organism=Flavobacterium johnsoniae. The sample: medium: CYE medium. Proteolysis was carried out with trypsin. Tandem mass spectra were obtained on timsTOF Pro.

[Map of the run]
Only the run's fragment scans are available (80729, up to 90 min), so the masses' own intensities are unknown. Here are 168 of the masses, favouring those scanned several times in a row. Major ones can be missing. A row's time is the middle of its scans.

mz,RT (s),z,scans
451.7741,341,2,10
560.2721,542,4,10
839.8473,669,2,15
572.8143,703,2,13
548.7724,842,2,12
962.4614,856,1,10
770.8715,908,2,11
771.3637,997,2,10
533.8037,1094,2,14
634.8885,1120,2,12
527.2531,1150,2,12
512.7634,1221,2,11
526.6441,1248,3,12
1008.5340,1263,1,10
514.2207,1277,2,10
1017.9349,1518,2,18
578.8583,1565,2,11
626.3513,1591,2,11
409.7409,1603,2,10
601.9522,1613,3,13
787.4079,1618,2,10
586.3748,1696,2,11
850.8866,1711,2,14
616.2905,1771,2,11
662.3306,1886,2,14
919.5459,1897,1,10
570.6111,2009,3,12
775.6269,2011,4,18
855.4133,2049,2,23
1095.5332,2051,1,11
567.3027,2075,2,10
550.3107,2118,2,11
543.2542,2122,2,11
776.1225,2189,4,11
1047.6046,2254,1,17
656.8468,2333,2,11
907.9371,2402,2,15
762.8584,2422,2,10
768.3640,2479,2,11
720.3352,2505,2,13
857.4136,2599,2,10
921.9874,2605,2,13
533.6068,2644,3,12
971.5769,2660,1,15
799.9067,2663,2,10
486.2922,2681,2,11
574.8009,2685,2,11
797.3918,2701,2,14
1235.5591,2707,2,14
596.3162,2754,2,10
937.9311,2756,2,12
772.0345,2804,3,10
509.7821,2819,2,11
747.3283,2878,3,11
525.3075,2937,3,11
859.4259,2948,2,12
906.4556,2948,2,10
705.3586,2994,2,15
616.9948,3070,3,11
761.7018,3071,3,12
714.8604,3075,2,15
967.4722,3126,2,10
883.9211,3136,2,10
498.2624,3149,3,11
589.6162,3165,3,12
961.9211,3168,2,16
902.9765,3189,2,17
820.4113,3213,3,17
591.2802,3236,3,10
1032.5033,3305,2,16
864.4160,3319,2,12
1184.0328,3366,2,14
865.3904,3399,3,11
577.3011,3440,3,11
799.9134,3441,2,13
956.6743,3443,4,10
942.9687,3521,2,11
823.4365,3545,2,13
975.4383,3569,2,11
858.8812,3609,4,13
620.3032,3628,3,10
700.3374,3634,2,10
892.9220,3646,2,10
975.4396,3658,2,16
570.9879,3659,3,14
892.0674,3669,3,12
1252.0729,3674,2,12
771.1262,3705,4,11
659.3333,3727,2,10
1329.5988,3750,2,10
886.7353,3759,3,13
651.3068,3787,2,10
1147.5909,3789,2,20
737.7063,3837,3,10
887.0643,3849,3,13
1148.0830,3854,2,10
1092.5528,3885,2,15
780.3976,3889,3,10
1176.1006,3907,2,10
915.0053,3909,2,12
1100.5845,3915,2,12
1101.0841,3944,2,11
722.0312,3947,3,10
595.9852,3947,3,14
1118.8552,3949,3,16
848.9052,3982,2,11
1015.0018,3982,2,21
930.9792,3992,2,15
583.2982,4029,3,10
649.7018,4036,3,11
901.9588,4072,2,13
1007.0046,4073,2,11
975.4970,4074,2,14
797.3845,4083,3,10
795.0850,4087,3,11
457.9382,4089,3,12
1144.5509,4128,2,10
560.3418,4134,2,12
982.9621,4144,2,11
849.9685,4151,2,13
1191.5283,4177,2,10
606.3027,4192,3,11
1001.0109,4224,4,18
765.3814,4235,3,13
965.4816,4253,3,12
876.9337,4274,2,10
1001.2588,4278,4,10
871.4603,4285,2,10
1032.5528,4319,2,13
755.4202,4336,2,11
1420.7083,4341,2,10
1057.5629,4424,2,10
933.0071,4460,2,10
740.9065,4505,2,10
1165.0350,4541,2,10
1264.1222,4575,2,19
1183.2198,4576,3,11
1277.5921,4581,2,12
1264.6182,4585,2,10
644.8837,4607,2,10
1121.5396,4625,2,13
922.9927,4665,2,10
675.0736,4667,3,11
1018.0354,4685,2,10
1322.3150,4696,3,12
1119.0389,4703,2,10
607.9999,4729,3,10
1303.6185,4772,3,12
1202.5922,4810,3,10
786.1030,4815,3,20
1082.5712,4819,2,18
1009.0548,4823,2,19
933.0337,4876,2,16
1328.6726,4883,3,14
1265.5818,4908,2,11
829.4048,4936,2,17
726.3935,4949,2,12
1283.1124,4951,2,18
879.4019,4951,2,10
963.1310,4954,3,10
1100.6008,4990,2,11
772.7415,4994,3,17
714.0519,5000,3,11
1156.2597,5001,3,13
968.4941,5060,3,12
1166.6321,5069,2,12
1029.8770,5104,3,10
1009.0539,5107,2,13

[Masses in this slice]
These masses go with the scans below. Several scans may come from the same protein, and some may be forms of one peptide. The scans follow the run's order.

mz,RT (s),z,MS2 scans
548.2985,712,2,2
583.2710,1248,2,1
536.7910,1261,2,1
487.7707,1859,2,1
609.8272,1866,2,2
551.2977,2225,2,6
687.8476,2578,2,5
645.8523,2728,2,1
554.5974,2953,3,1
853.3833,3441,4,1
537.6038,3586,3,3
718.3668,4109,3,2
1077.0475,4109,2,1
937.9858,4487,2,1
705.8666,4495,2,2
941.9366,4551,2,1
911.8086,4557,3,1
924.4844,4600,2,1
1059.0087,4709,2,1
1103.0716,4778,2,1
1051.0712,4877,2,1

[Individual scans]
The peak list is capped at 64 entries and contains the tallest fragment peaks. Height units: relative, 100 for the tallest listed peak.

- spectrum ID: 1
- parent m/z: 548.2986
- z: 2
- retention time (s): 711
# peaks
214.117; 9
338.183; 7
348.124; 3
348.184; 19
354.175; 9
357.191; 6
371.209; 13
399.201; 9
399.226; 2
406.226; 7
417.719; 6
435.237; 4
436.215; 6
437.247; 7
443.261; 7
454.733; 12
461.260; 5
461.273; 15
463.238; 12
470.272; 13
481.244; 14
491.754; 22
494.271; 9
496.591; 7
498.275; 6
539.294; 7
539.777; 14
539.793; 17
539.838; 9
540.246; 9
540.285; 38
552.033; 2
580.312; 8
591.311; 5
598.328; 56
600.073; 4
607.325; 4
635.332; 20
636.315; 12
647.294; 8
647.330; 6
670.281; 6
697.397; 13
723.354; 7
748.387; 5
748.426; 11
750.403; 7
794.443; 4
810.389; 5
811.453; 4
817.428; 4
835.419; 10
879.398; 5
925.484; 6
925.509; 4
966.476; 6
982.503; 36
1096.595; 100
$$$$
Annotated peaks:
214.117 int NV
338.183 int HIS
348.184 y4
399.201 b4
406.226 y8(2+)
437.247 int VHIS
443.261 y5-18
454.733 y9-17(2+)
461.273 y5
463.238 y9(2+)
470.272 a5
481.244 b5-17
491.754 y10(2+)
498.275 b5
539.294 prec-18(2+)
539.793 prec-17(2+)
580.312 y6-18
598.328 y6
635.332 b6
697.397 y7
811.453 y8
817.428 b8-18
925.484 y9
982.503 y10
Proposed sequence: IGNNVHISGGK 0.99
From: Glucose-1-phosphate adenylyltransferase (SAMN05444388_115111, A0A1M5V2U2)

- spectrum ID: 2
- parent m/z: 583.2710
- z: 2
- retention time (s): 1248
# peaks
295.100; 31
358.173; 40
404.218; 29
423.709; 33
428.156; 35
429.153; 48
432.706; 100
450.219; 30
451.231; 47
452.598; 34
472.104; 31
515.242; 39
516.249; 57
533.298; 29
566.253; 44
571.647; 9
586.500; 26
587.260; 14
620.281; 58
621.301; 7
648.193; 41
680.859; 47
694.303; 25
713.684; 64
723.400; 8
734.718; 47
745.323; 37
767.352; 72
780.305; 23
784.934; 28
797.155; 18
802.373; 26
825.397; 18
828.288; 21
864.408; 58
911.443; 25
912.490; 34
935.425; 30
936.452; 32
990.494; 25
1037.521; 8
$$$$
Annotated peaks:
404.218 y4
423.709 y8-18(2+)
432.706 y8(2+)
515.242 y5-18
620.281 y6
767.352 y7
864.408 y8
Proposed sequence: ETAPFSEGAEK 0.90
From: Uncharacterized damage-inducible protein DinB (Forms a four-helix bundle) (SAMN05444388_10918, A0A1M6P7E5)

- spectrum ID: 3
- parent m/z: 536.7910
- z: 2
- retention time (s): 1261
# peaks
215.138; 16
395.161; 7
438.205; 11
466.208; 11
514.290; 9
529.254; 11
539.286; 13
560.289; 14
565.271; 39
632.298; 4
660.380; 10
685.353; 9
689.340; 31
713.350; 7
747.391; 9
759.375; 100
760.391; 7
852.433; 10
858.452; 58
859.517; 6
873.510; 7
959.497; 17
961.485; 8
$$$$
Annotated peaks:
215.138 b2
466.208 int AQEH
560.289 y4
759.375 y6
858.452 y7
959.497 y8
Proposed sequence: ITVAQEHFK 0.99
From: DUF4136 domain-containing protein (SAMN05444388_104135, A0A1M5MDF1)

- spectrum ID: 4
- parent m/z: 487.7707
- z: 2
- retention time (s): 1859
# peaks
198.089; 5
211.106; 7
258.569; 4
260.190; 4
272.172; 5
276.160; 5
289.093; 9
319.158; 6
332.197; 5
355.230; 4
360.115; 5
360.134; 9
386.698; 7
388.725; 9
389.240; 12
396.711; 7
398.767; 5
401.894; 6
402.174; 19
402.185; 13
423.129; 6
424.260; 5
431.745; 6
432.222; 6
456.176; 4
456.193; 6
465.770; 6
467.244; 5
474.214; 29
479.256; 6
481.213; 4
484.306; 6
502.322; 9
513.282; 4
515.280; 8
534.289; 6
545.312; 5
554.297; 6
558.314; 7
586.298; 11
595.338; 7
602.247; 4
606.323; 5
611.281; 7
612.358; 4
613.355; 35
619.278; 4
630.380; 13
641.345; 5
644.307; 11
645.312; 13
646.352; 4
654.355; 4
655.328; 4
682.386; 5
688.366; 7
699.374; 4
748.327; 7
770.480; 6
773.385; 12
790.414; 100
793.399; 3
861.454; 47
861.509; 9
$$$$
Annotated peaks:
276.160 y2
355.230 int QLI
360.134 int AC(cam)Q
386.698 y6-18(2+)
389.240 y3
456.193 b4-17
479.256 prec-17(2+)
484.306 y4-18
502.322 y4
586.298 b5
613.355 y5-17
630.380 y5
699.374 b6
773.385 y6-17
790.414 y6
861.454 y7
Proposed sequence: LAC(cam)QLIEK 0.99
From: Pyrimidine operon attenuation protein / uracil phosphoribosyltransferase (SAMN05444388_10216, A0A1M5IAZ9)

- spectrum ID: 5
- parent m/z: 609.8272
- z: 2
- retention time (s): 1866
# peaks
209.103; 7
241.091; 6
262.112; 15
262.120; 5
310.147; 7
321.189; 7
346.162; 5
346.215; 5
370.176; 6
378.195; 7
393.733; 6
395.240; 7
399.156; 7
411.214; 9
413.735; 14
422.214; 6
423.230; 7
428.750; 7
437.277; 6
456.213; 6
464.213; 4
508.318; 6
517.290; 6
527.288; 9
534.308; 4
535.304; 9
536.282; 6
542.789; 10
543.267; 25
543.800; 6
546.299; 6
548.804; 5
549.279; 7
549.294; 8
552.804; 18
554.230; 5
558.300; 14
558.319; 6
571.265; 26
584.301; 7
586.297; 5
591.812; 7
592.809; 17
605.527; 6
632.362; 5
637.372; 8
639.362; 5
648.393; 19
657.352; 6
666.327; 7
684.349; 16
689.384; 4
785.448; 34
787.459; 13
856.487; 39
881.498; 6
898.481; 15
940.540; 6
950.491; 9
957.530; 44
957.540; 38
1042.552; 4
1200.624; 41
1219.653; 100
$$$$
Annotated peaks:
262.120 b2
428.750 y8(2+)
535.304 y5
543.267 a5
543.800 y10-18(2+)
552.804 y10(2+)
554.230 b5-17
571.265 b5
648.393 y6
684.349 b6
785.448 y7
856.487 y8
898.481 b8
957.540 y9
Proposed sequence: NFTAHIITSSK 0.99
From: non-reducing end alpha-L-arabinofuranosidase (Fjoh_1118, A5FKX4)

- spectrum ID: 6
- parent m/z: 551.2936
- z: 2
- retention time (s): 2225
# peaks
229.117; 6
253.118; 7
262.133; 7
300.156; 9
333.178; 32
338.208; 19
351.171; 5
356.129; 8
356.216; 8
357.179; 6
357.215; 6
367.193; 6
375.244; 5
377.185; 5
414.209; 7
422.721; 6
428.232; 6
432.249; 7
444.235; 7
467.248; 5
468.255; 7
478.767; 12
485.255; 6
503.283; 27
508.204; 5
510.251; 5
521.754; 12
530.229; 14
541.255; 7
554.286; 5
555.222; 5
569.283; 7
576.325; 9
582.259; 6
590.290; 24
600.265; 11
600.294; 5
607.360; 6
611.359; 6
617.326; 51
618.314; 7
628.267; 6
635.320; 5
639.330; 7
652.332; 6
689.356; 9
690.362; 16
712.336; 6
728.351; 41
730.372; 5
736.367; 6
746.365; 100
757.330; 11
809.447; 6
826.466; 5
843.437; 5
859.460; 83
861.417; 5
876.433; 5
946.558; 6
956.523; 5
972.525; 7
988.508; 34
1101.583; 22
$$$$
Annotated peaks:
300.156 y6-18(2+)
333.178 y3
338.208 b3-18
356.216 b3
357.179 int LEN
432.249 y4
467.248 b4-18
485.255 b4
503.283 y5
600.294 y6-17
617.326 y6
652.332 b6-18
728.351 y7-18
746.365 y7
859.460 y8
972.525 y9
1101.583 prec
Proposed sequence: ELLENAVDAK 0.99
From: DNA mismatch repair protein MutL (mutL, A5FNH2)

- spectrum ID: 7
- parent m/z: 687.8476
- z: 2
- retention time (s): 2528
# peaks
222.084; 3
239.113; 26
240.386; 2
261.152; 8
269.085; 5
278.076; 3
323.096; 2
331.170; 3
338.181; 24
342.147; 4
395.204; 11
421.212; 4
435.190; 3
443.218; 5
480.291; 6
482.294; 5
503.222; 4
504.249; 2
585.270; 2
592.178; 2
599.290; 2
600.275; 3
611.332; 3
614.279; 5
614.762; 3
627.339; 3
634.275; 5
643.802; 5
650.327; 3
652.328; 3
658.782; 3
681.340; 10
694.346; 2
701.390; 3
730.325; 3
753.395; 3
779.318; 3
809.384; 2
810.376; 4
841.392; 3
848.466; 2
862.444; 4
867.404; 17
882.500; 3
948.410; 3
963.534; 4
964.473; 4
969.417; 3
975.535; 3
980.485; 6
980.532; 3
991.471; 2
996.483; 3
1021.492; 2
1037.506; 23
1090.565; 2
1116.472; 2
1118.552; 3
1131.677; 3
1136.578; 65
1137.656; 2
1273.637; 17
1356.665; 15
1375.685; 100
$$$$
Annotated peaks:
239.113 b2
338.181 b3
395.204 b4
681.340 y5
694.346 b7
810.376 y6
867.404 y7
980.485 y8
1037.506 y9
1118.552 y10-18
1136.578 y10
1273.637 y11
Proposed sequence: THVGIGENC(cam)FIK 0.99
From: Glucose-1-phosphate adenylyltransferase (SAMN05444388_115111, A0A1M5V2U2)

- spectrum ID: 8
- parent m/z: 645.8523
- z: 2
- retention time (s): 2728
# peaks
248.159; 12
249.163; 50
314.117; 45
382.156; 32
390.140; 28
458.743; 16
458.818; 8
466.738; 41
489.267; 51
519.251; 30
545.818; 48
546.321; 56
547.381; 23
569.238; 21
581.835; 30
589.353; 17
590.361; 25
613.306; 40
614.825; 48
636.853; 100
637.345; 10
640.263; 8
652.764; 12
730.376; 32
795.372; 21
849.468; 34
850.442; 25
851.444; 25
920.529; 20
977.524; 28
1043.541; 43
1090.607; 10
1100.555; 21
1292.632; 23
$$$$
Annotated peaks:
248.159 y2
489.267 y8(2+)
589.353 y5
636.853 prec-18(2+)
637.345 prec-17(2+)
977.524 y8
1043.541 b9
1090.607 y9
Proposed sequence: EALKMEELVTK 0.90
From: non-reducing end alpha-L-arabinofuranosidase (Fjoh_1118, A5FKX4)

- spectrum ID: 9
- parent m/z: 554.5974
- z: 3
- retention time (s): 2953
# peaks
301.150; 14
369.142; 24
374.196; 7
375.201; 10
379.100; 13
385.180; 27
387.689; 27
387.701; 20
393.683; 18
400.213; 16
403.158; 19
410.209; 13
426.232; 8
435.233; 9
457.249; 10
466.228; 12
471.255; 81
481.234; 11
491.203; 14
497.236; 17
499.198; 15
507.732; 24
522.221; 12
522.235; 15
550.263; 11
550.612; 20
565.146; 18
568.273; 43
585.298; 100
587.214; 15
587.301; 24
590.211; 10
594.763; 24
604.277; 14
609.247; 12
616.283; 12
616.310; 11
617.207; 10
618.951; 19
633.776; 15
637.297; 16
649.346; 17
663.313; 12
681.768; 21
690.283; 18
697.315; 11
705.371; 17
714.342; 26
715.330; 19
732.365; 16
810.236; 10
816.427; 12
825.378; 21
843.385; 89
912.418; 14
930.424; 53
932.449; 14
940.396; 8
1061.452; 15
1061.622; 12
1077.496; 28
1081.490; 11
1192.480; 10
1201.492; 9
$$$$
Annotated peaks:
301.150 b3
410.209 b8(2+)
457.249 y3
471.255 b5
568.273 b6-17
585.298 b6
594.763 b11-17(2+)
637.297 y10-17(2+)
697.315 y5-17
714.342 y5
715.330 b7-17
732.365 b7
825.378 y6-18
843.385 y6
912.418 y7-18
930.424 y7
1077.496 b10
Proposed sequence: KGDAVNFSEEQYFK 0.99
From: non-reducing end alpha-L-arabinofuranosidase (Fjoh_1118, A5FKX4)

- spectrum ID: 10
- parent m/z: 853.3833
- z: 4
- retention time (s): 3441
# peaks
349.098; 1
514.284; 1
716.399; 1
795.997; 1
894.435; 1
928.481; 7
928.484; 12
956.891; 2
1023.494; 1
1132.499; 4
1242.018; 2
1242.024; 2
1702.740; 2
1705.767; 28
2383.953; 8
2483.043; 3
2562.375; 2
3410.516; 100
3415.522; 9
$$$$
Annotated peaks:
349.098 b3
514.284 y9(2+)
716.399 y6
894.435 y23(3+)
928.484 y8
1242.018 b21(2+)
2383.953 b20
2483.043 b21
3410.516 prec
Proposed sequence: MGC(cam)FAYSHEENTHAYLLEDDVPDDVKQAR 0.60
From: Ribosomal protein uS12 methylthiotransferase RimO (rimO, A5FA30), if the peptide is right

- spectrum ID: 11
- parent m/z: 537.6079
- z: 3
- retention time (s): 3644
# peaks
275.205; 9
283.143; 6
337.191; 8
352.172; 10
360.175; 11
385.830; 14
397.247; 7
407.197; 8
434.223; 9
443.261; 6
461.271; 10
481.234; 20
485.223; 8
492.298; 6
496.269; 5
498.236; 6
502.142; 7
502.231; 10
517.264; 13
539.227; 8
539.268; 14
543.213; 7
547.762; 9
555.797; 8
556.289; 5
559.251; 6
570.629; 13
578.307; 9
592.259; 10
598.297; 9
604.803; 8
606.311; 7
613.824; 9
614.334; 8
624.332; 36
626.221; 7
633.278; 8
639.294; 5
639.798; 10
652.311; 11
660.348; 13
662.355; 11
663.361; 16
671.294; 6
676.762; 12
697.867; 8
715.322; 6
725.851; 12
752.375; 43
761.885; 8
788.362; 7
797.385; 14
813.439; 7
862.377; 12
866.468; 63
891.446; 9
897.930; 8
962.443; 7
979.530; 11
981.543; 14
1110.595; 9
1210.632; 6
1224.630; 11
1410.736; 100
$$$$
Annotated peaks:
275.205 y2
443.261 y4-18
461.271 y4
555.797 y9(2+)
624.332 y5
662.355 y11(2+)
761.885 y13-17(2+)
866.468 y7
979.530 y8
1110.595 y9
1224.630 y10
1410.736 y12
Proposed sequence: AESVNMILEYADKK 0.99
From: Ribosomal protein uS12 methylthiotransferase RimO (rimO, A5FA30)

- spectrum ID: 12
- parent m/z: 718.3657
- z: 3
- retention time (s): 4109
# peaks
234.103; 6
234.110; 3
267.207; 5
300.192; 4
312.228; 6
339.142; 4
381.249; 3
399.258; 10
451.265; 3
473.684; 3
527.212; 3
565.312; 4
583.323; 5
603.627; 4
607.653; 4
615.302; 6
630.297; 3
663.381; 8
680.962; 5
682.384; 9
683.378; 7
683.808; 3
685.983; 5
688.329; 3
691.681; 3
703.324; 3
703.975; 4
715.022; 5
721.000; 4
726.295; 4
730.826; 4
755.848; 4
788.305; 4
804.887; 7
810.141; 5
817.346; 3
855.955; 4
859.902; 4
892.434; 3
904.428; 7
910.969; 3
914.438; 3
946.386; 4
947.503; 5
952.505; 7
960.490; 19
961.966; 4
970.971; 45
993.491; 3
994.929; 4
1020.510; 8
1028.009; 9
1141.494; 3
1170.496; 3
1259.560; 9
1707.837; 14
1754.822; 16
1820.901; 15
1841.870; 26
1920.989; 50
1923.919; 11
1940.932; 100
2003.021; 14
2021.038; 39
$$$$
Annotated peaks:
234.110 y2
300.192 int IVS
312.228 b3
381.249 b4-18
399.258 b4
451.265 int HLVT
565.312 y5-18
583.323 y5
682.384 y6
910.969 b16(2+)
960.490 b17(2+)
961.966 y17-18(2+)
970.971 y17(2+)
1707.837 b15
1754.822 y15
1820.901 b16
1841.870 y16
1923.919 y17-17
1940.932 y17
2003.021 b18-18
2021.038 b18
Proposed sequence: VIVSWKENDGEDVVHLVTN 0.99
From: Pyrimidine operon attenuation protein / uracil phosphoribosyltransferase (SAMN05444388_10216, A0A1M5IAZ9)

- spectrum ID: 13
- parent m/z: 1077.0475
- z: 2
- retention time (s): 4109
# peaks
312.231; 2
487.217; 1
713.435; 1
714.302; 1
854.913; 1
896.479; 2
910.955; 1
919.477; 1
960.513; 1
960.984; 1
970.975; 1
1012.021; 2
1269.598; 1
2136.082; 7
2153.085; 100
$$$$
Same neutral mass as scan 12, at another charge and at about the same time. Shared peaks include scan 12's b3, b16(2+) and y17(2+).
Annotated peaks:
312.231 b3
713.435 b6
896.479 y8
910.955 b16(2+)
960.513 b17(2+)
970.975 y17(2+)
2153.085 prec
Proposed sequence: VIVSWKENDGEDVVHLVTN 0.90
From: Pyrimidine operon attenuation protein / uracil phosphoribosyltransferase (SAMN05444388_10216, A0A1M5IAZ9)

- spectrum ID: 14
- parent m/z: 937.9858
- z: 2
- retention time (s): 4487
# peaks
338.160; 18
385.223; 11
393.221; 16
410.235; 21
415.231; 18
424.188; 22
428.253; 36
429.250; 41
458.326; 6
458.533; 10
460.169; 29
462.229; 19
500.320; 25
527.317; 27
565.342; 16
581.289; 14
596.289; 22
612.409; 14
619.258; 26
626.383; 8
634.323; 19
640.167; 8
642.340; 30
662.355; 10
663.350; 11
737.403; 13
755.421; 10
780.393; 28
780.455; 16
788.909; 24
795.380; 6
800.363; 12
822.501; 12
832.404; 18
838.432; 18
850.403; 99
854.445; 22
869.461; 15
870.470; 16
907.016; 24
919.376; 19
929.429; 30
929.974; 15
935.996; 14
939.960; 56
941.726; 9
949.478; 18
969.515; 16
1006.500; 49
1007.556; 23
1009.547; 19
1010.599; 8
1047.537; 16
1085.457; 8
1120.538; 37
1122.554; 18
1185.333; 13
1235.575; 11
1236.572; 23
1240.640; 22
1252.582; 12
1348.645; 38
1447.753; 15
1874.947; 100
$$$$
Annotated peaks:
410.235 b4-18
428.253 b4
462.229 y4
527.317 b5
662.355 y6
755.421 b7
832.404 y8-18
850.403 y8
869.461 b8
870.470 b8+i
949.478 y9
1006.500 y10
1007.556 b10-18
1120.538 y11
1235.575 y12
1348.645 y13
1874.947 prec
Proposed sequence: SLVQVIDNGVGMTVTDAR 0.99
From: DNA mismatch repair protein MutL (mutL, A5FNH2)

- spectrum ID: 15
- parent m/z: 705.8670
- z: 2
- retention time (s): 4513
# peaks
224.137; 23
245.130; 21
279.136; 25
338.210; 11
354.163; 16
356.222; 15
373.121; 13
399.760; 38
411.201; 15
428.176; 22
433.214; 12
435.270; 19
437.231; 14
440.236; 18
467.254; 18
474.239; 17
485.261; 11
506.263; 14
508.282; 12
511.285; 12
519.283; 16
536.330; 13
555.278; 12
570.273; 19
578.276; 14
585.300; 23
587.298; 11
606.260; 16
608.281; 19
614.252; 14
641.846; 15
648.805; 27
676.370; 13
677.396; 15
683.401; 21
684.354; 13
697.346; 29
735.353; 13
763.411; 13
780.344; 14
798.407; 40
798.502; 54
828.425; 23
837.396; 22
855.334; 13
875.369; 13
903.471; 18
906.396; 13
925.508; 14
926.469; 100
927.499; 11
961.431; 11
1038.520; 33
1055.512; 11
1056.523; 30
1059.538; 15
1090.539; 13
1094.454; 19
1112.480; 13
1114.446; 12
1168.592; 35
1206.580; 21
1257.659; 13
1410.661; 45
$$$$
Annotated peaks:
338.210 b3-18
356.222 b3
435.270 y3
467.254 b4-18
485.261 b4
519.283 y4-17
536.330 y4
683.401 y5
697.346 prec-17(2+)
798.407 y6
926.469 y8
1055.512 y9
1168.592 y10
Proposed sequence: EIIEGADFTIFR 0.99
From: 3-isopropylmalate dehydrogenase (leuB, A5FFY7)

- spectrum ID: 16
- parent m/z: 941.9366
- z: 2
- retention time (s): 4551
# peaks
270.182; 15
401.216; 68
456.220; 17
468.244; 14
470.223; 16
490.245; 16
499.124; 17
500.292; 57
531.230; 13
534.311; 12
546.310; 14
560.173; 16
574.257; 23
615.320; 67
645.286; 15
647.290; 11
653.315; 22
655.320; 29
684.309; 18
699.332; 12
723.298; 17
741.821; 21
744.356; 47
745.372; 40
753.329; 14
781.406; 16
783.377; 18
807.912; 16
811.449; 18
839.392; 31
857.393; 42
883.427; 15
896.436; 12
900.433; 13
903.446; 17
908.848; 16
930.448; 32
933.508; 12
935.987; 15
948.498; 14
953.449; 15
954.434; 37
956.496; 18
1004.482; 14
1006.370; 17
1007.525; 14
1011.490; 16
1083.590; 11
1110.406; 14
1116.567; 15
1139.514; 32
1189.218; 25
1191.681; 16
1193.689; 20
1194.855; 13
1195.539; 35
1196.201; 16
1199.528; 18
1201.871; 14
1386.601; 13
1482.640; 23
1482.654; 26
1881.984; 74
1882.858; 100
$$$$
Annotated peaks:
401.216 b4
490.245 y4
500.292 b5
615.320 b6
653.315 y5
741.821 y12(2+)
744.356 b7
839.392 y6
930.448 b8
953.449 y8
1139.514 y9
1482.654 y12
1882.858 prec
Proposed sequence: VAMVVDEWGGWYDVEK 0.99
From: non-reducing end alpha-L-arabinofuranosidase (Fjoh_1118, A5FKX4)

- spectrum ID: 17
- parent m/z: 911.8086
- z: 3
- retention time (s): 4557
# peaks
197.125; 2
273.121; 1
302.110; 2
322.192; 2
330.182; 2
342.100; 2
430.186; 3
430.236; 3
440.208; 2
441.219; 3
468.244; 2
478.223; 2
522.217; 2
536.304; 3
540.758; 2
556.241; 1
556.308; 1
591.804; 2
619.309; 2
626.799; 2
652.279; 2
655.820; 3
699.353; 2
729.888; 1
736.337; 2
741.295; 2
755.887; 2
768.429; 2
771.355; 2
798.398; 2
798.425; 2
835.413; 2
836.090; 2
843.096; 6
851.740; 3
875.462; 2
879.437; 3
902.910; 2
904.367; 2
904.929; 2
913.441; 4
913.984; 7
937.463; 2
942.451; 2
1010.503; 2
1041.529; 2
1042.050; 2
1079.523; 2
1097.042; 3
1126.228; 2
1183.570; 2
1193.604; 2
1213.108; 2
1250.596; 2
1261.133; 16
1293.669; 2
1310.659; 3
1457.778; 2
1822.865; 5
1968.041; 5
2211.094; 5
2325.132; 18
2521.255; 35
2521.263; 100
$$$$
Annotated peaks:
591.804 y10(2+)
755.887 y13(2+)
879.437 y7
1041.529 y18(2+)
1097.042 y19-18(2+)
1261.133 y22(2+)
2211.094 y19
2325.132 y20
2521.263 y22
Proposed sequence: LVPVNEDTEIISIQGFVC(cam)KPEFAK 0.90
From: DNA mismatch repair protein MutL (mutL, A5FNH2)

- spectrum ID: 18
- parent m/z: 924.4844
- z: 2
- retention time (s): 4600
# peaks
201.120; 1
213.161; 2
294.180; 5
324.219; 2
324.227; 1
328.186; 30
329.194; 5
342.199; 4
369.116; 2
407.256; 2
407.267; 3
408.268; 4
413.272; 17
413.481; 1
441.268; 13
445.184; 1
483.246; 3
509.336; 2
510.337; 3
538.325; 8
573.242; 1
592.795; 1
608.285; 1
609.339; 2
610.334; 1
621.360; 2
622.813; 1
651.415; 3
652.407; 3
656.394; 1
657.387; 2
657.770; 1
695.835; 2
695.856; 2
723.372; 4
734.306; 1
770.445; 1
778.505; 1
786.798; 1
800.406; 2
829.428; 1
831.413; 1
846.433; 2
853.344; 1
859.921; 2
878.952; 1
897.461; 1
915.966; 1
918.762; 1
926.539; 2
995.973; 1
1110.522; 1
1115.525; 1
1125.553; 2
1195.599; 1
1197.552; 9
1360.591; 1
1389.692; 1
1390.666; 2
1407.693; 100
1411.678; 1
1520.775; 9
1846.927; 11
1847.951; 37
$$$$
Annotated peaks:
213.161 b2
294.180 y2
324.227 int IPI
328.186 b3
407.267 y3
441.268 b4
538.325 b5
651.415 b6
695.835 y12-17(2+)
723.372 y6
915.966 prec-17(2+)
1110.522 y9
1197.552 y10
1389.692 y12-18
1390.666 y12-17
1407.693 y12
1520.775 y13
1847.951 prec
Proposed sequence: LVDIPISNC(cam)INSDIFK 0.99
From: Glucose-1-phosphate adenylyltransferase (SAMN05444388_115111, A0A1M5V2U2)

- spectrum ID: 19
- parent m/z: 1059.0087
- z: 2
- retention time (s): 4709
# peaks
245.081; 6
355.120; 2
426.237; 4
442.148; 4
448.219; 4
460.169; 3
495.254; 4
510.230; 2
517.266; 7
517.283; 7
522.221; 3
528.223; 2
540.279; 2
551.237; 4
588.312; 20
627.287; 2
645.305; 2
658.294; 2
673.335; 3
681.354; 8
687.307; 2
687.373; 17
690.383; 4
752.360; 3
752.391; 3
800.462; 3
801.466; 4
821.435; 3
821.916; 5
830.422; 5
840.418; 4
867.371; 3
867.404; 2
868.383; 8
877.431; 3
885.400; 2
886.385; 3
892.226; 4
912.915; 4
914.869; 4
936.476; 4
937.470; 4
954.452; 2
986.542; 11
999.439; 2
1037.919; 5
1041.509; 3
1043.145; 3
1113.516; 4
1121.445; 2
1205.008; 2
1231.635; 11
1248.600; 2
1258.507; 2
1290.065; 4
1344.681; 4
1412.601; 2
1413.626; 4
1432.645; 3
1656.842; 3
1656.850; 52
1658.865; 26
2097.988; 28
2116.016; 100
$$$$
Annotated peaks: no assignments
Proposed sequence: not identified
Seems to contain ions of: DESQPNTLNMWIVADNLR (2+, m/z 1058.50): b4 460.169, y5 588.312, y7 800.462, b8 885.400, y8 986.542, b9 999.439, y14 1656.850

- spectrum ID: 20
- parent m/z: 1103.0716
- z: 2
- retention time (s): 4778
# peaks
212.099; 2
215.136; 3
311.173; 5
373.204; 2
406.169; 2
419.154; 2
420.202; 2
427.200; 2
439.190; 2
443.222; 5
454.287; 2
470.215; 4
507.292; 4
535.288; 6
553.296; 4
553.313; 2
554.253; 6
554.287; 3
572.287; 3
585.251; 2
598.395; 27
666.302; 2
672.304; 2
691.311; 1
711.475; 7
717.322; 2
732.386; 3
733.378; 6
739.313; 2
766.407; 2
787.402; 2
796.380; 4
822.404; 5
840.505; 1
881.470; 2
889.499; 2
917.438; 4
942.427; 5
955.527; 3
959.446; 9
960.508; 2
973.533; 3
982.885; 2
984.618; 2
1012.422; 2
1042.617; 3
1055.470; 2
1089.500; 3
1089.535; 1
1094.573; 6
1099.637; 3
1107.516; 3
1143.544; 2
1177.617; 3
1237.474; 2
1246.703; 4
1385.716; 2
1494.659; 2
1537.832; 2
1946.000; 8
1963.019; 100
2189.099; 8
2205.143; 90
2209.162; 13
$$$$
Annotated peaks:
215.136 a2
311.173 int PNV
535.288 b5-18
553.296 b5
554.253 int PNVDQ
598.395 y5
711.475 y6
717.322 int PNVDQY
796.380 b7
840.505 y7
942.427 b8-17
959.446 b8
1042.617 y9
1089.500 b9-17
1094.573 prec-17(2+)
1099.637 y10
1246.703 y11
1494.659 b13
1537.832 y13
1946.000 y17-17
1963.019 y17
2205.143 prec
Proposed sequence: EIPNVDQYFGTTELPQLLK 0.99
From: Ribosomal protein uS12 methylthiotransferase RimO (rimO, A5FA30)

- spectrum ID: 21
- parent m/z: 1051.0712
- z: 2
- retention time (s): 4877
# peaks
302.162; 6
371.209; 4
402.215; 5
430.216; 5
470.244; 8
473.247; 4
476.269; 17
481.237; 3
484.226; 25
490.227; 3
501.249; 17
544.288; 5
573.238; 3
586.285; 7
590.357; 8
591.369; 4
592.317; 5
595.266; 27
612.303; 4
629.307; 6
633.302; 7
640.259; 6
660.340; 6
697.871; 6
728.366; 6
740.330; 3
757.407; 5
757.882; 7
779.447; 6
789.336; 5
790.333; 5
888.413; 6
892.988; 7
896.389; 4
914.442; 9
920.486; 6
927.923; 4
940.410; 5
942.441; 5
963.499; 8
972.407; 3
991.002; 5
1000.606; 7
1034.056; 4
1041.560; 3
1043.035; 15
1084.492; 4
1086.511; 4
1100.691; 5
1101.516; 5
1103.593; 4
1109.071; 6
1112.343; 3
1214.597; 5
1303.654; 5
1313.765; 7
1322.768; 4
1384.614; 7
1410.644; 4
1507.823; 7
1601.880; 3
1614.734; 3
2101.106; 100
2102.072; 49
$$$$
Annotated peaks:
402.215 a4
430.216 b4
476.269 y4
484.226 b5-17
501.249 b5
629.307 b6
789.336 b7
888.413 b8
892.988 y16(2+)
1000.606 y9
1084.492 b10-17
1101.516 b10
1214.597 b11
2101.106 prec
Proposed sequence: MANLAQC(cam)VNVLQAVILTDK 0.90
From: non-reducing end alpha-L-arabinofuranosidase (Fjoh_1118, A5FKX4)

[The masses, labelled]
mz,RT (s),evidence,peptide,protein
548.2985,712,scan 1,IGNNVHISGGK,Glucose-1-phosphate adenylyltransferase (A0A1M5V2U2)
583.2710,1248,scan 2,ETAPFSEGAEK,Uncharacterized damage-inducible protein DinB (Forms a four-helix bundle) (A0A1M6P7E5)
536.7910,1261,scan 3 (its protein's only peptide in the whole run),ITVAQEHFK,DUF4136 domain-containing protein (A0A1M5MDF1) (rests on one peptide)
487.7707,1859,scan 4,LAC(cam)QLIEK,Pyrimidine operon attenuation protein / uracil phosphoribosyltransferase (A0A1M5IAZ9)
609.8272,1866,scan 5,NFTAHIITSSK,non-reducing end alpha-L-arabinofuranosidase (A5FKX4)
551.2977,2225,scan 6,ELLENAVDAK,mutL
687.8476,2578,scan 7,THVGIGENC(cam)FIK,Glucose-1-phosphate adenylyltransferase (A0A1M5V2U2)
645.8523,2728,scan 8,EALKMEELVTK,non-reducing end alpha-L-arabinofuranosidase (A5FKX4)
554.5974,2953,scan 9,KGDAVNFSEEQYFK,non-reducing end alpha-L-arabinofuranosidase (A5FKX4)
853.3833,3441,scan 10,MGC(cam)FAYSHEENTHAYLLEDDVPDDVKQAR (uncertain),"rimO, if the peptide is right"
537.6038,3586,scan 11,AESVNMILEYADKK,rimO
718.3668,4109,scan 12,VIVSWKENDGEDVVHLVTN,Pyrimidine operon attenuation protein / uracil phosphoribosyltransferase (A0A1M5IAZ9)
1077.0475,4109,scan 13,VIVSWKENDGEDVVHLVTN,Pyrimidine operon attenuation protein / uracil phosphoribosyltransferase (A0A1M5IAZ9)
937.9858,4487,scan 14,SLVQVIDNGVGMTVTDAR,mutL
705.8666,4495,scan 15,EIIEGADFTIFR,leuB
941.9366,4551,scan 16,VAMVVDEWGGWYDVEK,non-reducing end alpha-L-arabinofuranosidase (A5FKX4)
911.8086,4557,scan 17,LVPVNEDTEIISIQGFVC(cam)KPEFAK,mutL
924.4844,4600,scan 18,LVDIPISNC(cam)INSDIFK,Glucose-1-phosphate adenylyltransferase (A0A1M5V2U2)
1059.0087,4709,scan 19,unknown,-
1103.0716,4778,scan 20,EIPNVDQYFGTTELPQLLK,rimO
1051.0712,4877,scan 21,MANLAQC(cam)VNVLQAVILTDK,non-reducing end alpha-L-arabinofuranosidase (A5FKX4)

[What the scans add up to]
- Scans 1, 7 and 18: 3 peptides of Glucose-1-phosphate adenylyltransferase (SAMN05444388_115111, A0A1M5V2U2). These scans cover residues 41-56, 363-374 and 384-394 of its 426 residues.
- Scans 4, 12 and 13: 2 peptides of Pyrimidine operon attenuation protein / uracil phosphoribosyltransferase (SAMN05444388_10216, A0A1M5IAZ9). These scans cover residues 69-76 and 211-229 of its 229 residues.
- Scans 5, 8, 9, 16 and 21: 5 peptides of non-reducing end alpha-L-arabinofuranosidase (Fjoh_1118, A5FKX4). These scans cover residues 271-284, 288-298, 312-327, 362-380 and 461-471 of its 514 residues.
- Scans 6, 14 and 17: 3 peptides of DNA mismatch repair protein MutL (mutL, A5FNH2). These scans cover residues 31-40, 54-71 and 221-244 of its 644 residues.
- Scans 11 and 20: 2 peptides of Ribosomal protein uS12 methylthiotransferase RimO (rimO, A5FA30). These scans cover residues 65-78 and 103-121 of its 437 residues. Scan 10 may belong here too.